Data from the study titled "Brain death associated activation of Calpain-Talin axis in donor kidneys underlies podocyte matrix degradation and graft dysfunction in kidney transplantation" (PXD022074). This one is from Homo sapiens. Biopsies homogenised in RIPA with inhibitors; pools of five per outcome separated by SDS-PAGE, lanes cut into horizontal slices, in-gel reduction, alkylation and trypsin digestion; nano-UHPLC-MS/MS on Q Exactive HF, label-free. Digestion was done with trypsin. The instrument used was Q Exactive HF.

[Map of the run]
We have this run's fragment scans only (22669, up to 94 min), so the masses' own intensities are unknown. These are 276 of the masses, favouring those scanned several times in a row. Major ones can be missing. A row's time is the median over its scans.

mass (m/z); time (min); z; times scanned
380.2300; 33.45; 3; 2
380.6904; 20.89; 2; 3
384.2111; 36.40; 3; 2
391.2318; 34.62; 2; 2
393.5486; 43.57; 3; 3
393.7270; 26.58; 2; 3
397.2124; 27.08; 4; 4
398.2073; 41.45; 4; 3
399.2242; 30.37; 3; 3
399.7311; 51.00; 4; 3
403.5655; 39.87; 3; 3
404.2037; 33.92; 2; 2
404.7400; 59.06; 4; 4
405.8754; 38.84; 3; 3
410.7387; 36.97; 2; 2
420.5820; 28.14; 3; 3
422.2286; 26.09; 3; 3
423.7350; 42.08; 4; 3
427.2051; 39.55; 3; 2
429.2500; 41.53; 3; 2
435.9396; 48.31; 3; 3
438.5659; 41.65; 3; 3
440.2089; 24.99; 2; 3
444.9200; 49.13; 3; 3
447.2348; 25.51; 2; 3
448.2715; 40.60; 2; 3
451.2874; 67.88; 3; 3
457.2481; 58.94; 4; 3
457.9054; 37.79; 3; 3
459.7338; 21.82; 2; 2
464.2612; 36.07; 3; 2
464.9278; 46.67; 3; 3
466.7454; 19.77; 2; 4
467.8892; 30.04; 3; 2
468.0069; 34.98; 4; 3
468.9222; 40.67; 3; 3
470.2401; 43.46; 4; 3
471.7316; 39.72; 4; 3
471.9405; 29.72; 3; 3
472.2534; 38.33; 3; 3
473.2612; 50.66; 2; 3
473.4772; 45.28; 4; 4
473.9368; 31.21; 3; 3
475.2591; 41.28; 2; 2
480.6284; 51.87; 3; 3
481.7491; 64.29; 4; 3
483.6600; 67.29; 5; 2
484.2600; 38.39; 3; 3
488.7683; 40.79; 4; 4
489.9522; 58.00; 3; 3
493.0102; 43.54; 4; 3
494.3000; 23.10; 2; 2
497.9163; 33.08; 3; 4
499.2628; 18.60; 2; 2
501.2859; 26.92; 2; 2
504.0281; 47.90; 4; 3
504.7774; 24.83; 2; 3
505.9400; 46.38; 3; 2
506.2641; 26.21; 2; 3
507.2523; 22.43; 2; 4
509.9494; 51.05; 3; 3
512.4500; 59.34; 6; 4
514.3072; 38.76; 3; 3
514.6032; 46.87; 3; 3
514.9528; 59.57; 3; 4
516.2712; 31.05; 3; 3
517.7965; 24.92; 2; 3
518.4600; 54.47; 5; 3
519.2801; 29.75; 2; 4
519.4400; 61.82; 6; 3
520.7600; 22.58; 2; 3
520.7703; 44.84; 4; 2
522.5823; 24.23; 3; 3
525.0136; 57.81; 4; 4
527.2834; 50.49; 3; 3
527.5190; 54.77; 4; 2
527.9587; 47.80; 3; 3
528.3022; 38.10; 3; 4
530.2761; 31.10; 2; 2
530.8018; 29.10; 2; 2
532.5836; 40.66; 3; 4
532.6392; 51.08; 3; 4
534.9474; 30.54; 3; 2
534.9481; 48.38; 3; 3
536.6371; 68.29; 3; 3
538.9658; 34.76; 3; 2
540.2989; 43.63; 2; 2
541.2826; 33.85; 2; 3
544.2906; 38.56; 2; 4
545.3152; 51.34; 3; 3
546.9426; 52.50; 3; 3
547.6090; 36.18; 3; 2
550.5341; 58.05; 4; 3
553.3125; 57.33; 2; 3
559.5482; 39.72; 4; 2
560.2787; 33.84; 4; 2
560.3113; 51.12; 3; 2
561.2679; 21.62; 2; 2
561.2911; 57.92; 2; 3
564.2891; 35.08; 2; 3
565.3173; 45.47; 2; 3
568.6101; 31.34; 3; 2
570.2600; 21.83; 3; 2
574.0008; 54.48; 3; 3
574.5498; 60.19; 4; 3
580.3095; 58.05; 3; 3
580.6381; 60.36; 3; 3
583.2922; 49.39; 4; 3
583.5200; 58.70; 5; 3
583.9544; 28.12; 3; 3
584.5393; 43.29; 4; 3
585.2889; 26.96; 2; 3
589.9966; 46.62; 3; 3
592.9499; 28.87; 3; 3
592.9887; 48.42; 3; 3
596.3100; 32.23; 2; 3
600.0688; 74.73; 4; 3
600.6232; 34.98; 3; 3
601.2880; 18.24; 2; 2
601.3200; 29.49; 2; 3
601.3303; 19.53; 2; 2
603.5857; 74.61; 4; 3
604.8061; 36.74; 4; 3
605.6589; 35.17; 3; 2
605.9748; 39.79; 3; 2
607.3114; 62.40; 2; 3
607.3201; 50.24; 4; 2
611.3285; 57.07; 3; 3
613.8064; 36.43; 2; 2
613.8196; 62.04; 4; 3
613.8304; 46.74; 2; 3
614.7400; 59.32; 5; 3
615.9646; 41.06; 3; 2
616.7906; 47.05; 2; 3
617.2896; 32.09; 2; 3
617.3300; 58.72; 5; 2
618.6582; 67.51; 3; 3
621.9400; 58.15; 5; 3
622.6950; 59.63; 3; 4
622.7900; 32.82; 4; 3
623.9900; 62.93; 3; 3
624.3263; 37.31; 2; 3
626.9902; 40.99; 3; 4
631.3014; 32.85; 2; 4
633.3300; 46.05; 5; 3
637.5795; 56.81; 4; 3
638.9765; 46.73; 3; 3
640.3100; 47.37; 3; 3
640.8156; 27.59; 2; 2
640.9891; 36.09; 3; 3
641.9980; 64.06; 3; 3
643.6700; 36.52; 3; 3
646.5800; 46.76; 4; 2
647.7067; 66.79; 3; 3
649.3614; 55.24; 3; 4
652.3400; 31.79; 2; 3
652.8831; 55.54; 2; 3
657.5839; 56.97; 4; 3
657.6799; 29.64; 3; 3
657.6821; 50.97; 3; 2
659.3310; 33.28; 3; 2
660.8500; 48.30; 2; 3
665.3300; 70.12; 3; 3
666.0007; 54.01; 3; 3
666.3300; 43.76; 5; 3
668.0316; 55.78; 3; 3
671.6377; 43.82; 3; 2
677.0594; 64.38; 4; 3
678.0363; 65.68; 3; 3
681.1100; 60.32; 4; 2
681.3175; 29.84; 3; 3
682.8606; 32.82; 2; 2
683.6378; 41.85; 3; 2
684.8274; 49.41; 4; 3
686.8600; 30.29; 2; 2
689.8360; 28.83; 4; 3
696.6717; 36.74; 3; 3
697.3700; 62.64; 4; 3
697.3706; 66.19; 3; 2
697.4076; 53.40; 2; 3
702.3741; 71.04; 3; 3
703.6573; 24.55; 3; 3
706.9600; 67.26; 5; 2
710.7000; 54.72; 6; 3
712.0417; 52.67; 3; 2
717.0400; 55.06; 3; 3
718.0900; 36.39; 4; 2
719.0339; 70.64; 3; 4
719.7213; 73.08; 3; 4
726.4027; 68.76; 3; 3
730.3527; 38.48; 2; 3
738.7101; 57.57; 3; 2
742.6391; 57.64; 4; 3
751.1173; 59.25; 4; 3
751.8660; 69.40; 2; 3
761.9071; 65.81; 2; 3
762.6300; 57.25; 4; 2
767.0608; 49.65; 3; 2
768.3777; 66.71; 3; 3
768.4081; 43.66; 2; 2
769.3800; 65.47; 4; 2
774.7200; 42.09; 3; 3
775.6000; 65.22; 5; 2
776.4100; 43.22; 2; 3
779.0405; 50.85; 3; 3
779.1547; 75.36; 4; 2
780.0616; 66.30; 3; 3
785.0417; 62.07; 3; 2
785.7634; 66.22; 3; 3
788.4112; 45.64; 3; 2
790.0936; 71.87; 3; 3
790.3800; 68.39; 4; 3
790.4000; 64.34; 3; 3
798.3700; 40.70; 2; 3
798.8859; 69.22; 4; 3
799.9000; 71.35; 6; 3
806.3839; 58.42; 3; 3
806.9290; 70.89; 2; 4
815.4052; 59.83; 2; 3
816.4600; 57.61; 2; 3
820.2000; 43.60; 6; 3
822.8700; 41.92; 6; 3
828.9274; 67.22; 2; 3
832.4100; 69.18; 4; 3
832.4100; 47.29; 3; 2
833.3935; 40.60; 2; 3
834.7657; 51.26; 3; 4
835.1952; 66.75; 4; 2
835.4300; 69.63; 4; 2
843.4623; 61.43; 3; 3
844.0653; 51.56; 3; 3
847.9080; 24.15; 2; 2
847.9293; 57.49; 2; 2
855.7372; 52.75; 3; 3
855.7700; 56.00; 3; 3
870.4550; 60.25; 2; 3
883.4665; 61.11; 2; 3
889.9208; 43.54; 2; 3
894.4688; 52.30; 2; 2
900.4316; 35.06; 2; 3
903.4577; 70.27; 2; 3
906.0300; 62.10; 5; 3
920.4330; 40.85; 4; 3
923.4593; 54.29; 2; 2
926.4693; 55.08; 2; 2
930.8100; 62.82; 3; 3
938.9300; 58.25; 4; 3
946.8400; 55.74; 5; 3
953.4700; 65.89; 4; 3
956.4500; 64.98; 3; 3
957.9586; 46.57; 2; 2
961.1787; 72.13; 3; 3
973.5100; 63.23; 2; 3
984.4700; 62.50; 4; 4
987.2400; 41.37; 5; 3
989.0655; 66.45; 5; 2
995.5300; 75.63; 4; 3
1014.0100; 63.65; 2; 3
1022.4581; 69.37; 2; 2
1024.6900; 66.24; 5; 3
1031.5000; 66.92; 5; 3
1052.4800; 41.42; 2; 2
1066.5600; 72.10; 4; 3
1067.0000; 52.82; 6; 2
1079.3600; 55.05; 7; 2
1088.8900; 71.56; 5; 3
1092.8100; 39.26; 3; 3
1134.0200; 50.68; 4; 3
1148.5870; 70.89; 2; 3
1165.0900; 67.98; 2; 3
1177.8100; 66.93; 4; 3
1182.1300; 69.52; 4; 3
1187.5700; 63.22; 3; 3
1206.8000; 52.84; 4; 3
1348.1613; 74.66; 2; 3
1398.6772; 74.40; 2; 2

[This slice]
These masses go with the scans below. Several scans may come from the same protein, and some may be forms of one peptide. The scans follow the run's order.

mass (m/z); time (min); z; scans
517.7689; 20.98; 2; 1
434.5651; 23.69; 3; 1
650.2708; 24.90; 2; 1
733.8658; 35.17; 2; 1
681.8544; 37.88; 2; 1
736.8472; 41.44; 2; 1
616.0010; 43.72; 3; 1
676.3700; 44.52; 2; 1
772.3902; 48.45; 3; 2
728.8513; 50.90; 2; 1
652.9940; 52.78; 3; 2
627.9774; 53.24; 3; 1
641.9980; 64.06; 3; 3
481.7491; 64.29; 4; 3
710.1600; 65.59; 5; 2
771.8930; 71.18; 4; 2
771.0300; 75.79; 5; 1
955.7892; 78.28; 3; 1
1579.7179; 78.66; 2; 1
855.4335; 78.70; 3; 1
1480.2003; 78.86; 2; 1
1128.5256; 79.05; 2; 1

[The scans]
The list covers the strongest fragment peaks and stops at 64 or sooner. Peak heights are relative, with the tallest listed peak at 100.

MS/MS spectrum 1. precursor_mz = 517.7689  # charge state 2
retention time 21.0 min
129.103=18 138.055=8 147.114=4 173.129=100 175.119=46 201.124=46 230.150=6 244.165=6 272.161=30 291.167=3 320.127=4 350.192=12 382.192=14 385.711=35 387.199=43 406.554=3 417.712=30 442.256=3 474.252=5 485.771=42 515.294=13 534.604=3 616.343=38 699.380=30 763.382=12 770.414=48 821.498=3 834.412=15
Matched peaks:
| m/z | ion |
|---|---|
| 175.119 | y1 +R |
| 387.199 | y3 +PD |
| 515.294 | y4 +K |
| 616.343 | y5 +T |
| 763.382 | y6 +M[Oxidation] |
| 382.192 | y6++ |
| 834.412 | y7 +A |
| 417.712 | y7++ |
| 474.252 | y8++ +L |
| 201.124 | b2 +SL |
| 272.161 | b3 +A |
| 699.380 | y6-CH4SO |
| 350.192 | y6-CH4SO++ |
| 770.414 | y7-CH4SO |
| 385.711 | y7-CH4SO++ |
| 442.256 | y8-CH4SO++ |
| 173.129 | a2 |
| 244.165 | a3 |
| 485.771 | prec-CH4SO++ |
| 230.150 | int(TK) |
| 320.127 | int(AM[Oxidation]T) |
Plausible peptides:
1. SLAM[Oxidation]TKPDR, probability 0.99

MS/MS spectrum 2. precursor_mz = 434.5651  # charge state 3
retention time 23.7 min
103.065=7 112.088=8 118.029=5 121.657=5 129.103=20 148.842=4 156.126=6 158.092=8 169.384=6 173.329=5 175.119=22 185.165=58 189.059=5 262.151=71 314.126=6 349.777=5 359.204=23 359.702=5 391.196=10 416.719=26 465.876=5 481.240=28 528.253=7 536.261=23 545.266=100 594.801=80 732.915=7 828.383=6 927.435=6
Matched peaks:
| m/z | ion |
|---|---|
| 175.119 | y1 +R |
| 262.151 | y2 +S |
| 391.196 | y3 +E |
| 359.204 | y6++ +RAV |
| 416.719 | y7++ +D |
| 481.240 | y8++ +E |
| 545.266 | y9++ +Q |
| 594.801 | y10++ +V |
| 158.092 | y1-NH3 |
| 536.261 | y9-H2O++ |
| 185.165 | a2 |
| 112.088 | Imm-R-NH3 |
Plausible peptides:
1. IVQEDRAVESR, probability 0.99

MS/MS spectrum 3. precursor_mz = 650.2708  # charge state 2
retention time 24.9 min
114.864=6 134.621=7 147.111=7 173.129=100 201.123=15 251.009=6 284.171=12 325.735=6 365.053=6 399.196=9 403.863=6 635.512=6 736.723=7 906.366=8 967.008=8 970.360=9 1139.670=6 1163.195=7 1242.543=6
Matched peaks:
| m/z | ion |
|---|---|
| 147.111 | y1 +K |
| 284.171 | y2 +H |
| 399.196 | y3 +D |
| 970.360 | y7 |
| 201.123 | b2 +SL |
| 906.366 | y7-CH4SO |
| 173.129 | a2 |
Plausible peptides:
1. SLETC[Carbamidomethyl]M[Oxidation]YDHK, probability 0.99

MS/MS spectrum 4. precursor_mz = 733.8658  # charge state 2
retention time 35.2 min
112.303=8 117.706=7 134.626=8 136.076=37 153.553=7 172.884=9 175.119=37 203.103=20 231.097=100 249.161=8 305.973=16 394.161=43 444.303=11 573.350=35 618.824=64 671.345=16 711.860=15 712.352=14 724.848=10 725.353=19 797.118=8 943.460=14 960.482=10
Matched peaks:
| m/z | ion |
|---|---|
| 175.119 | y1 +R |
| 444.303 | y3 +RL |
| 573.350 | y4 +E |
| 960.482 | y8 |
| 618.824 | y10++ +YL |
| 231.097 | b2 +TE |
| 394.161 | b3 +Y |
| 671.345 | y5-NH3 |
| 943.460 | y8-NH3 |
| 203.103 | a2 |
| 725.353 | prec-NH3++ |
| 136.076 | Imm-Y |
Plausible peptides:
1. TEYLSNADERLR, probability 0.99

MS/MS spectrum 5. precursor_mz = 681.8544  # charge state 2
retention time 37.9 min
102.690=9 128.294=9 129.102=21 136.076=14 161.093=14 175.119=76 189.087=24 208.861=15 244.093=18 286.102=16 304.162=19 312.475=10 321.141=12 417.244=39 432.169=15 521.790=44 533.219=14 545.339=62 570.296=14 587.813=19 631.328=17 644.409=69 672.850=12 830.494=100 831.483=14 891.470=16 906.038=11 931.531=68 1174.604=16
Matched peaks:
| m/z | ion |
|---|---|
| 175.119 | y1 +R |
| 304.162 | y2 +E |
| 417.244 | y3 +L |
| 545.339 | y4 +K |
| 644.409 | y5 +V |
| 830.494 | y6 +W |
| 931.531 | y7 +T |
| 1174.604 | y9 +DQ |
| 587.813 | y9++ |
| 631.328 | y10++ +S |
| 189.087 | b2 +TS |
| 432.169 | b4 +DQ |
| 533.219 | b5 +T |
| 521.790 | y8-NH3++ |
| 286.102 | b3-H2O |
| 161.093 | a2 |
| 672.850 | prec-H2O++ |
| 244.093 | int(DQ) |
Plausible peptides:
1. TSDQTWVKLER, probability 0.99

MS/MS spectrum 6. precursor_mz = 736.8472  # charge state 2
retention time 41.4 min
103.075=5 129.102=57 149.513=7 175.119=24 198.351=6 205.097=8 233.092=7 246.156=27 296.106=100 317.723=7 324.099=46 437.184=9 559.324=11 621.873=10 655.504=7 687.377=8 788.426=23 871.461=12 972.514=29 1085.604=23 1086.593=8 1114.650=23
Matched peaks:
| m/z | ion |
|---|---|
| 175.119 | y1 +R |
| 246.156 | y2 +A |
| 559.324 | y5 +ALE |
| 687.377 | y6 +Q |
| 788.426 | y7 +T |
| 324.099 | b2 +C[Carbamidomethyl]Y |
| 437.184 | b3 +L |
| 871.461 | y8-CH4SO |
| 972.514 | y9-CH4SO |
| 296.106 | a2 |
Plausible peptides:
1. C[Carbamidomethyl]YLTM[Oxidation]TQALEAR, probability 0.99

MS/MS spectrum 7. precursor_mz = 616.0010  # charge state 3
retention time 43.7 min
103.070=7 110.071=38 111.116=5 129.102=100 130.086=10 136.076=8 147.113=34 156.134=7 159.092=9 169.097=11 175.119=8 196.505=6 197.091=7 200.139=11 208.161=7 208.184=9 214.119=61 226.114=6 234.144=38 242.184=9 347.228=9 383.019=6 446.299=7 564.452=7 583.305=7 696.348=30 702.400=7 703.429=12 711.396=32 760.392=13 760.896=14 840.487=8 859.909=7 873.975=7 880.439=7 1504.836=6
Matched peaks:
| m/z | ion |
|---|---|
| 147.113 | y1 +K |
| 234.144 | y2 +S |
| 347.228 | y3 +L |
| 446.299 | y4 +V |
| 703.429 | y6 +KE |
| 840.487 | y7 +H |
| 696.348 | y11++ |
| 760.392 | y12++ +K |
| 873.975 | y14++ +NL |
| 214.119 | b2 +VN |
| 129.102 | y1-H2O |
| 130.086 | y1-NH3 |
| 197.091 | b2-NH3 |
| 242.184 | int(LK) |
| 110.071 | Imm-H |
| 136.076 | Imm-Y |
| 159.092 | Imm-W |
| 760.896 | y12++ M+1 |
Plausible peptides:
1. VNLKYDSWHKEVLSK, probability 0.99

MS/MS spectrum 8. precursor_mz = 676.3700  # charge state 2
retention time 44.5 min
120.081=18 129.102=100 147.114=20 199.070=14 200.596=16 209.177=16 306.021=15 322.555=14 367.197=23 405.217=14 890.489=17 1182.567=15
Matched peaks:
| m/z | ion |
|---|---|
| 147.114 | y1 +K |
| 367.197 | y3 +YG |
| 890.489 | y8 |
| 405.217 | b3 +KEF |
| 129.102 | y1-H2O |
| 120.081 | Imm-F |
Plausible peptides:
1. KEFGPVVIDYGK, probability 0.90

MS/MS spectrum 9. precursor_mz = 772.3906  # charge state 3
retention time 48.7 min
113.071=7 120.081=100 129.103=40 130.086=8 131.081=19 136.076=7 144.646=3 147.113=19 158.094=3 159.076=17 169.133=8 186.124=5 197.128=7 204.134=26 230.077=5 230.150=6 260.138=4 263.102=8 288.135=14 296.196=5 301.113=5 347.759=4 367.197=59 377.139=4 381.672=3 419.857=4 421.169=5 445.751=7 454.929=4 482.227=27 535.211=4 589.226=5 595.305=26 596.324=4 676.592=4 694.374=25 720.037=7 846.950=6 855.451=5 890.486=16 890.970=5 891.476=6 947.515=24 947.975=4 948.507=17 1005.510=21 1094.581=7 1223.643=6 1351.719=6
Against scan 8, this peptide measures about 963.42 Da heavier. Shared peaks include scan 8's y1, y3 and y8.
Matched peaks:
| m/z | ion |
|---|---|
| 147.113 | y1 +K |
| 204.134 | y2 +G |
| 367.197 | y3 +Y |
| 482.227 | y4 +D |
| 595.305 | y5 +I |
| 694.374 | y6 +V |
| 890.486 | y8 +PV |
| 445.751 | y8++ |
| 947.515 | y9 +G |
| 1094.581 | y10 +F |
| 1223.643 | y11 +E |
| 1351.719 | y12 +K |
| 855.451 | y15++ +ETK |
| 890.970 | y16++ +A |
| 1005.510 | y18++ +DN |
| 159.076 | b2 +GT |
| 421.169 | b4 +FD |
| 535.211 | b5 +N |
| 129.103 | y1-H2O |
| 130.086 | y1-NH3 |
| 186.124 | y2-H2O |
| 846.950 | y15-NH3++ |
| 288.135 | b3-H2O |
| 589.226 | b6-NH3 |
| 131.081 | a2 |
| 169.133 | int(PV-CO) |
| 197.128 | int(PV) |
| 230.077 | int(DN) |
| 230.150 | int(TK) |
| 263.102 | int(FD) |
| 296.196 | int(PVV) |
| 301.113 | int(DNA) |
| 120.081 | Imm-F |
| 136.076 | Imm-Y |
| 891.476 | y16++ M+1 |
Plausible peptides:
1. GTFDNAETKKEFGPVVIDYGK, probability 0.99

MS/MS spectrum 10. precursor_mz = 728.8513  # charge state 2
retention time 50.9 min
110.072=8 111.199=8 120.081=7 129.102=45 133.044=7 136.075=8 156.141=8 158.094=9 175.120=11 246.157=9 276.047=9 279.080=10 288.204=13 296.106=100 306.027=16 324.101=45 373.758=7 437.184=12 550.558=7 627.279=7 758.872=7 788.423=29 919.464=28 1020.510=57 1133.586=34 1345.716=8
Against scan 6, this peptide measures about 15.99 Da lighter. The peaks in common include scan 6's b2, b3, y1, y2 and y7.
Matched peaks:
| m/z | ion |
|---|---|
| 175.120 | y1 +R |
| 246.157 | y2 +A |
| 788.423 | y7 |
| 919.464 | y8 +M |
| 1020.510 | y9 +T |
| 1133.586 | y10 +L |
| 324.101 | b2 +C[Carbamidomethyl]Y |
| 437.184 | b3 +L |
| 158.094 | y1-NH3 |
| 133.044 | a1 |
| 296.106 | a2 |
| 136.075 | Imm-Y |
Plausible peptides:
1. C[Carbamidomethyl]YLTMTQALEAR, probability 0.99

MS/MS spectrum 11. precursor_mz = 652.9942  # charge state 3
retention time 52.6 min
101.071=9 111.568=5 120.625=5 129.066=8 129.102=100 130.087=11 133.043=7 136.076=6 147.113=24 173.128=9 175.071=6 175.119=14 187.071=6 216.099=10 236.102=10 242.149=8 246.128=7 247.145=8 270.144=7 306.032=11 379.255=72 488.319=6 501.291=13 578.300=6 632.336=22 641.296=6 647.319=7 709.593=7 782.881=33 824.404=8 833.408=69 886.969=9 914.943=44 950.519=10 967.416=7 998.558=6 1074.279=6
Matched peaks:
| m/z | ion |
|---|---|
| 175.119 | y1 +R |
| 488.319 | y4 +TVL |
| 379.255 | y6++ +LR |
| 501.291 | y8++ +ED |
| 632.336 | y10++ +FD |
| 782.881 | y13++ +GED |
| 833.408 | y14++ +T |
| 914.943 | y15++ +Y |
| 824.404 | y14-H2O++ |
| 647.319 | prec-NH3+++ |
| 187.071 | int(GE) |
| 136.076 | Imm-Y |
Plausible peptides:
1. KYTGEDFDEDLRTVLR, probability 0.99

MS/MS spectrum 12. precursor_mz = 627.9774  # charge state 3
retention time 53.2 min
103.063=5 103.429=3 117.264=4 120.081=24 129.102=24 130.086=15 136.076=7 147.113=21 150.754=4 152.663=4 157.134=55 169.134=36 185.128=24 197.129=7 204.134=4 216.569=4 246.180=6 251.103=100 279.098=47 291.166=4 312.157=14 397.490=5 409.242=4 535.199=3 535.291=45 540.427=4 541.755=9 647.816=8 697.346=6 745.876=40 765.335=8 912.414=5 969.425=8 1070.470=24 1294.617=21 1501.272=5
Matched peaks:
| m/z | ion |
|---|---|
| 147.113 | y1 +K |
| 246.180 | y2 +V |
| 409.242 | y3 +Y |
| 1294.617 | y10 |
| 647.816 | y10++ |
| 697.346 | y11++ +V |
| 745.876 | y12++ +P |
| 279.098 | b2 +DY |
| 129.102 | y1-H2O |
| 130.086 | y1-NH3 |
| 251.103 | a2 |
| 169.134 | int(PV-CO) |
| 197.129 | int(PV) |
| 312.157 | int(PVD) |
| 136.076 | Imm-Y |
Plausible peptides:
1. DYIPVDQEELRDYVK, probability 0.99

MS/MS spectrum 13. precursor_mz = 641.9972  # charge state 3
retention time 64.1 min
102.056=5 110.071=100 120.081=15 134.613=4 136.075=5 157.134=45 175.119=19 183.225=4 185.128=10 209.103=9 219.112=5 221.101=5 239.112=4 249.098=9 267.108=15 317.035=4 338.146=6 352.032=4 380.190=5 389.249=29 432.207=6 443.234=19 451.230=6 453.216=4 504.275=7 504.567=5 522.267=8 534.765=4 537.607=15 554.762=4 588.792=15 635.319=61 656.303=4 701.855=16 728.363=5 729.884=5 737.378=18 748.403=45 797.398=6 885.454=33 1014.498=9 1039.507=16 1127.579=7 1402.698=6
Matched peaks:
| m/z | ion |
|---|---|
| 175.119 | y1 +R |
| 389.249 | y3 +LT |
| 504.275 | y4 +D |
| 635.319 | y5 +M |
| 748.403 | y6 +I |
| 885.454 | y7 +H |
| 443.234 | y7++ |
| 1014.498 | y8 +E |
| 1127.579 | y9 +L |
| 1402.698 | y11 +FQ |
| 701.855 | y11++ |
| 737.378 | y12++ +A |
| 537.607 | y13+++ +H |
| 185.128 | b2 +AL |
| 451.230 | b4 +EH |
| 522.267 | b5 +A |
| 797.398 | b7 +FQ |
| 1039.507 | b9 +LE |
| 588.792 | b10++ +H |
| 728.363 | y12-H2O++ |
| 157.134 | a2 |
| 209.103 | int(HA) |
| 219.112 | int(AF) |
| 239.112 | int(EH-CO) |
| 249.098 | int(EH-H2O) |
| 267.108 | int(EH) |
| 338.146 | int(EHA) |
| 380.190 | int(LEH) |
| 102.056 | Imm-E |
| 110.071 | Imm-H |
| 120.081 | Imm-F |
Plausible peptides:
1. ALEHAFQLEHIMDLTR, probability 0.99

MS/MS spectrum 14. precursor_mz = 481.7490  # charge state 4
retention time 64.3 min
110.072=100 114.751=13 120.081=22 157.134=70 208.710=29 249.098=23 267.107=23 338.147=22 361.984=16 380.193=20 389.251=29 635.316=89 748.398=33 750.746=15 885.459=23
Same neutral mass as scan 13, in a different charge state and at about the same time. The peaks in common include scan 13's y3, y5, y6 and y7.
Matched peaks:
| m/z | ion |
|---|---|
| 389.251 | y3 +LTR |
| 635.316 | y5 +MD |
| 748.398 | y6 +I |
| 885.459 | y7 +H |
| 157.134 | a2 |
| 249.098 | int(EH-H2O) |
| 267.107 | int(EH) |
| 338.147 | int(EHA) |
| 380.193 | int(LEH) |
| 110.072 | Imm-H |
| 120.081 | Imm-F |
Plausible peptides:
1. ALEHAFQLEHIMDLTR, probability 0.90

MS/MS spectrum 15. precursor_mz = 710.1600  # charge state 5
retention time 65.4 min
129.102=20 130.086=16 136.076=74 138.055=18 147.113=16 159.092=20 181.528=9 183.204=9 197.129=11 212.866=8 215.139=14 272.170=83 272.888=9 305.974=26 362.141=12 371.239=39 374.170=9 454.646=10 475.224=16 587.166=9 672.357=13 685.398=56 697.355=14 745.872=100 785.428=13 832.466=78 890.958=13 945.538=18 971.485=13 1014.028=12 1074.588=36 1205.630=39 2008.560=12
Matched peaks:
| m/z | ion |
|---|---|
| 147.113 | y1 +K |
| 697.355 | y11++ |
| 745.872 | y12++ +P |
| 672.357 | b6 |
| 785.428 | b7 +L |
| 971.485 | b16++ |
| 129.102 | y1-H2O |
| 130.086 | y1-NH3 |
| 136.076 | Imm-Y |
| 159.092 | Imm-W |
Plausible peptides:
1. AM[Oxidation]SRPILYSNWLSKDYIPVDQEELRDYVK via the M+2 peak, probability 0.45
2. AMSRP[Oxidation]ILYSNWLSKDYIPVDQEELRDYVK via the M+2 peak, probability 0.15

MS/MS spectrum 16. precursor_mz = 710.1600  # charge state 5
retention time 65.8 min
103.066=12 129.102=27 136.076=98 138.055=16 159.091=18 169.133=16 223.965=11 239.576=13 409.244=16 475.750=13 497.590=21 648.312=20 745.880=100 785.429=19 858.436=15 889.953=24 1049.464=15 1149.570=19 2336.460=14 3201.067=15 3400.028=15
Matched peaks:
| m/z | ion |
|---|---|
| 409.244 | y3 +YVK |
| 745.880 | y12++ |
| 497.590 | y12+++ |
| 785.429 | b7 |
| 1149.570 | b10 +YSN |
| 889.953 | b15++ |
| 129.102 | y1-H2O |
| 136.076 | Imm-Y |
| 159.091 | Imm-W |
Plausible peptides:
1. AM[Oxidation]SRPILYSNWLSKDYIPVDQEELRDYVK via the M+2 peak, probability 0.45
2. AMSRP[Oxidation]ILYSNWLSKDYIPVDQEELRDYVK via the M+2 peak, probability 0.15

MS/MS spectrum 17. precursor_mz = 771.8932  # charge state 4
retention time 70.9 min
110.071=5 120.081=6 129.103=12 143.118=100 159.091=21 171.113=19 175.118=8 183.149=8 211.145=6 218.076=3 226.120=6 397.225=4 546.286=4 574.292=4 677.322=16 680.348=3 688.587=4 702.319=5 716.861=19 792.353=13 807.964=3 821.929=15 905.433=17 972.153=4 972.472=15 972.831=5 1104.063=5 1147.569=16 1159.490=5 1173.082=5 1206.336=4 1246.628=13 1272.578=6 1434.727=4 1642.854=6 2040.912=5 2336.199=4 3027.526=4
Matched peaks:
| m/z | ion |
|---|---|
| 175.118 | y1 +R |
| 546.286 | y4 +EIE |
| 677.322 | y5 +M |
| 792.353 | y6 +D |
| 905.433 | y7 +L |
| 1147.569 | y9 +NK |
| 574.292 | y9++ |
| 1246.628 | y10 +V |
| 716.861 | y11++ +W |
| 1642.854 | y13 +PI |
| 821.929 | y13++ |
| 1104.063 | y18++ |
| 972.153 | y24+++ |
| 171.113 | b2 +AV |
| 143.118 | a2 |
| 183.149 | int(LP-CO) |
| 211.145 | int(LP) |
| 397.225 | int(PIW) |
| 110.071 | Imm-H |
| 159.091 | Imm-W |
Plausible peptides:
1. AVDDLNLHSYSNLPIWVNKLDMEIER, probability 0.90

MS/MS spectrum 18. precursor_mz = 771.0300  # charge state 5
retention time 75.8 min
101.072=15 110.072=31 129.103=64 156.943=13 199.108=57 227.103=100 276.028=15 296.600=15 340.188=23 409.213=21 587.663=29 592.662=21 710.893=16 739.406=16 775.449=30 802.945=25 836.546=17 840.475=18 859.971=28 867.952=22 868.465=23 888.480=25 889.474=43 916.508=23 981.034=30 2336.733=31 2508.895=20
Matched peaks:
| m/z | ion |
|---|---|
| 889.474 | y8 |
| 775.449 | y14++ |
| 888.480 | y16++ +PE |
| 592.662 | y16+++ |
| 802.945 | b14++ |
| 859.971 | b15++ +N |
| 916.508 | b16++ +I |
| 981.034 | b17++ +E |
| 129.103 | y1-H2O |
| 340.188 | int(EIP) |
| 101.072 | Imm-Q |
| 110.072 | Imm-H |
Plausible peptides:
1. KIAELEMGLLHLQQNIEIPEISLPIHPM[Oxidation]ITNVAK via the M+2 peak, probability 0.45
2. KIAELEMGLLHLQQNIEIPEISLPIHP[Oxidation]MITNVAK via the M+2 peak, probability 0.10

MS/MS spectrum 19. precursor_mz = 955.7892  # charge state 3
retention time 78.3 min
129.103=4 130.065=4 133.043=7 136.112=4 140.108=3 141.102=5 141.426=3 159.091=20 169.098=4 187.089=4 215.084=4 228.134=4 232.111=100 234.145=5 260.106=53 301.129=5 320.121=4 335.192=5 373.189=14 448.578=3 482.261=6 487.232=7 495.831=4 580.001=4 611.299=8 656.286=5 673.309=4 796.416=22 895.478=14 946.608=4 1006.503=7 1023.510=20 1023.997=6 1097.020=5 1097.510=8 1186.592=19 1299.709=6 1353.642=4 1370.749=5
Matched peaks:
| m/z | ion |
|---|---|
| 234.145 | y2 +SK |
| 335.192 | y3 +T |
| 482.261 | y4 +F |
| 611.299 | y5 +E |
| 796.416 | y7 +GK |
| 895.478 | y8 +V |
| 1186.592 | y10 +YQ |
| 1299.709 | y11 +L |
| 1370.749 | y12 +A |
| 1023.510 | y18++ |
| 1097.020 | y19++ +F |
| 260.106 | b2 +C[Carbamidomethyl]V |
| 373.189 | b3 +L |
| 487.232 | b4 +N |
| 673.309 | b5 +W |
| 129.103 | y1-H2O |
| 159.091 | y3-H2O++ |
| 1006.503 | y9-NH3 |
| 656.286 | b5-NH3 |
| 133.043 | a1 |
| 232.111 | a2 |
| 228.134 | int(LN) |
| 301.129 | int(NW) |
| 320.121 | int(FGD) |
Plausible peptides:
1. C[Carbamidomethyl]VLNWFGDWSTEALYQVGKEFTSK, probability 0.99

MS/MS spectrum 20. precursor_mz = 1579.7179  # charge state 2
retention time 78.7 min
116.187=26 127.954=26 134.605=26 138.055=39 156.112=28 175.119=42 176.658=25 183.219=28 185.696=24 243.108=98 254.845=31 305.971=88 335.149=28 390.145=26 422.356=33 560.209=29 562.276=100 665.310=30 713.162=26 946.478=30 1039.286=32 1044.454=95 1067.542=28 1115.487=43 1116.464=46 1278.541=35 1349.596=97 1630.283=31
Matched peaks:
| m/z | ion |
|---|---|
| 175.119 | y1 +R |
| 562.276 | y4 +QQM |
| 1044.454 | y8 |
| 1115.487 | y9 +A |
| 1278.541 | y10 +Y |
| 1349.596 | y11 +A |
| 243.108 | b2 +NQ |
| 390.145 | b3 +M[Oxidation] |
| 560.209 | b5-H2O |
Plausible peptides:
1. NQM[Oxidation]STIAGDC[Carbamidomethyl]LLSAAFIAYAGYFDQQMR, probability 0.90

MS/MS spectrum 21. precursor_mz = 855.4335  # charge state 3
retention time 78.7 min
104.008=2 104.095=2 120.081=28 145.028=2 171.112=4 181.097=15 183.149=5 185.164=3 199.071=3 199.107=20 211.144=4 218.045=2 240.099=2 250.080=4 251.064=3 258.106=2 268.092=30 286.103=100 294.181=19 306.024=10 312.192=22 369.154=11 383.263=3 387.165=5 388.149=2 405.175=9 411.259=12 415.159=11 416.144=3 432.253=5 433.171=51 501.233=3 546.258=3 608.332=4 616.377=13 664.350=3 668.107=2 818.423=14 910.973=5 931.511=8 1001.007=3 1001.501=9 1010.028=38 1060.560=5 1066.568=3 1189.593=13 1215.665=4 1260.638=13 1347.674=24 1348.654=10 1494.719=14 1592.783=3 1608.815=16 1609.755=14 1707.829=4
Matched peaks:
| m/z | ion |
|---|---|
| 432.253 | y3 +REK |
| 616.377 | y5 +AI |
| 818.423 | y7 +SD |
| 931.511 | y8 +I |
| 1060.560 | y9 +E |
| 1189.593 | y10 +E |
| 1260.638 | y11 +A |
| 1347.674 | y12 +S |
| 1494.719 | y13 +F |
| 1608.815 | y14 +N |
| 1707.829 | y15 +V |
| 910.973 | y16++ +I |
| 1010.028 | y18++ +PT |
| 1066.568 | y19++ +I |
| 286.103 | b2 +[Acetyl]-EN |
| 433.171 | b3 +F |
| 546.258 | b4 +I |
| 1001.007 | y18-H2O++ |
| 1001.501 | y18-NH3++ |
| 268.092 | b2-H2O |
| 415.159 | b3-H2O |
| 416.144 | b3-NH3 |
| 258.106 | a2 |
| 405.175 | a3 |
| 171.112 | int(PT-CO) |
| 181.097 | int(PT-H2O) |
| 183.149 | int(IP-CO) |
| 199.107 | int(PT) |
| 211.144 | int(IP) |
| 294.181 | int(IPT-H2O) |
| 312.192 | int(IPT) |
| 411.259 | int(PTIV) |
| 120.081 | Imm-F |
Plausible peptides:
1. [Acetyl]-ENFIPTIVNFSAEEISDAIREK, probability 0.85

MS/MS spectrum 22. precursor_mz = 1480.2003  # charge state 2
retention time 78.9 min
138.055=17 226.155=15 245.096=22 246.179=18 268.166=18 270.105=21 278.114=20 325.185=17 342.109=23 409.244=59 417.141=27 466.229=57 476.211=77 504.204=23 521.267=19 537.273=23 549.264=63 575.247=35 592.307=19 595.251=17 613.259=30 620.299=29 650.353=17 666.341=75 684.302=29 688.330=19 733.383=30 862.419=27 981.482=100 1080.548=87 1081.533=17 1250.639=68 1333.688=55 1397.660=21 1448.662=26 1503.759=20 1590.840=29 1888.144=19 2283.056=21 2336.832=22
Matched peaks:
| m/z | ion |
|---|---|
| 246.179 | y2 +VK |
| 409.244 | y3 +Y |
| 666.341 | y5 +EQ |
| 981.482 | y8 +SEV |
| 1080.548 | y9 +V |
| 1250.639 | y11 +GI |
| 245.096 | b2 +M[Oxidation]P |
| 417.141 | b4 +DG |
| 613.259 | b6 +PV |
| 684.302 | b7 +A |
| 1333.688 | y12-CH4SO |
| 1397.660 | y26-H2O++ |
| 342.109 | b3-H2O |
| 549.264 | b6-CH4SO |
| 595.251 | b6-H2O |
| 620.299 | b7-CH4SO |
| 733.383 | b8-CH4SO |
| 862.419 | b9-CH4SO |
| 268.166 | int(PVA) |
| 270.105 | int(PDG) |
| 325.185 | int(GPVA) |
| 466.229 | int(PDGPV) |
Plausible peptides:
1. M[Oxidation]PDGPVALEESYSAVM[Oxidation]GIVSEVEQYVK, probability 0.90

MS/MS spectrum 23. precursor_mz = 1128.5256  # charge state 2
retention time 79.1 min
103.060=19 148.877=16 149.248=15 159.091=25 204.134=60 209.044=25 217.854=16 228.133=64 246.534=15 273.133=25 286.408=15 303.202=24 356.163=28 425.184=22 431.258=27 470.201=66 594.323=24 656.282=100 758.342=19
Matched peaks:
| m/z | ion |
|---|---|
| 204.134 | y2 +GK |
| 303.202 | y3 +V |
| 431.258 | y4 +Q |
| 594.323 | y5 +Y |
| 356.163 | b3 +C[Pyro-carbamidomethyl]VL |
| 470.201 | b4 +N |
| 656.282 | b5 +W |
| 228.133 | int(LN) |
| 159.091 | Imm-W |
Plausible peptides:
1. C[Pyro-carbamidomethyl]VLNWFGDWSTEALYQVGK, probability 0.40

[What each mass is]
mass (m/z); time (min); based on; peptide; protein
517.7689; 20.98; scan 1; SLAM[Oxidation]TKPDR; DYNC1H1
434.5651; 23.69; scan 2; IVQEDRAVESR; DYNC1H1
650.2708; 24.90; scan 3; SLETC[Carbamidomethyl]M[Oxidation]YDHK; DYNC1H1
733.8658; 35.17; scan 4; TEYLSNADERLR; DYNC1H1
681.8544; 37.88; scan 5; TSDQTWVKLER; DYNC1H1
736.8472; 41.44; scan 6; C[Carbamidomethyl]YLTM[Oxidation]TQALEAR; DYNC1H1
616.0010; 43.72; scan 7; VNLKYDSWHKEVLSK; DYNC1H1
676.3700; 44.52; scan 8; KEFGPVVIDYGK; DYNC1H1
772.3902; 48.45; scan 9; GTFDNAETKKEFGPVVIDYGK; DYNC1H1
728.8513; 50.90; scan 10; C[Carbamidomethyl]YLTMTQALEAR; DYNC1H1
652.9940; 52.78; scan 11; KYTGEDFDEDLRTVLR; DYNC1H1
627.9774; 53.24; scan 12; DYIPVDQEELRDYVK; DYNC1H1
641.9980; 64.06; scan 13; ALEHAFQLEHIMDLTR; DYNC1H1
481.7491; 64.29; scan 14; ALEHAFQLEHIMDLTR; DYNC1H1
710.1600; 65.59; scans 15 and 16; AM[Oxidation]SRPILYSNWLSKDYIPVDQEELRDYVK via the M+2 peak (only a guess); DYNC1H1, if the peptide is right
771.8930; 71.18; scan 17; AVDDLNLHSYSNLPIWVNKLDMEIER; DYNC1H1
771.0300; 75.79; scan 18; KIAELEMGLLHLQQNIEIPEISLPIHPM[Oxidation]ITNVAK via the M+2 peak (only a guess); DYNC1H1, if the peptide is right
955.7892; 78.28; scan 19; C[Carbamidomethyl]VLNWFGDWSTEALYQVGKEFTSK; DYNC1H1
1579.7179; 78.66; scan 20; NQM[Oxidation]STIAGDC[Carbamidomethyl]LLSAAFIAYAGYFDQQMR; DYNC1H1
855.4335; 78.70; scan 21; [Acetyl]-ENFIPTIVNFSAEEISDAIREK; DYNC1H1
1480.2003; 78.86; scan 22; M[Oxidation]PDGPVALEESYSAVM[Oxidation]GIVSEVEQYVK; DYNC1H1
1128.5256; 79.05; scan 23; C[Pyro-carbamidomethyl]VLNWFGDWSTEALYQVGK (only a guess); DYNC1H1, if the peptide is right

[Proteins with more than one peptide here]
- Scans 1, 2, 3, 4, 5, 6, 7, 8, 9, 10, 11, 12, 13, 14, 17, 19, 20, 21 and 22: 17 peptides of Cytoplasmic dynein 1 heavy chain 1 (DYNC1H1, Q14204). These scans cover residues 863-872, 884-909, 1026-1052, 1091-1111, 1116-1130, 1243-1253, 1888-1899, 2038-2046, 2436-2451, 2695-2705, 2880-2894, 2966-2981, 3089-3112, 3345-3366, 3498-3525 and 3550-3561 of its 4646 residues. Scans 15, 16, 18 and 23 may belong here too.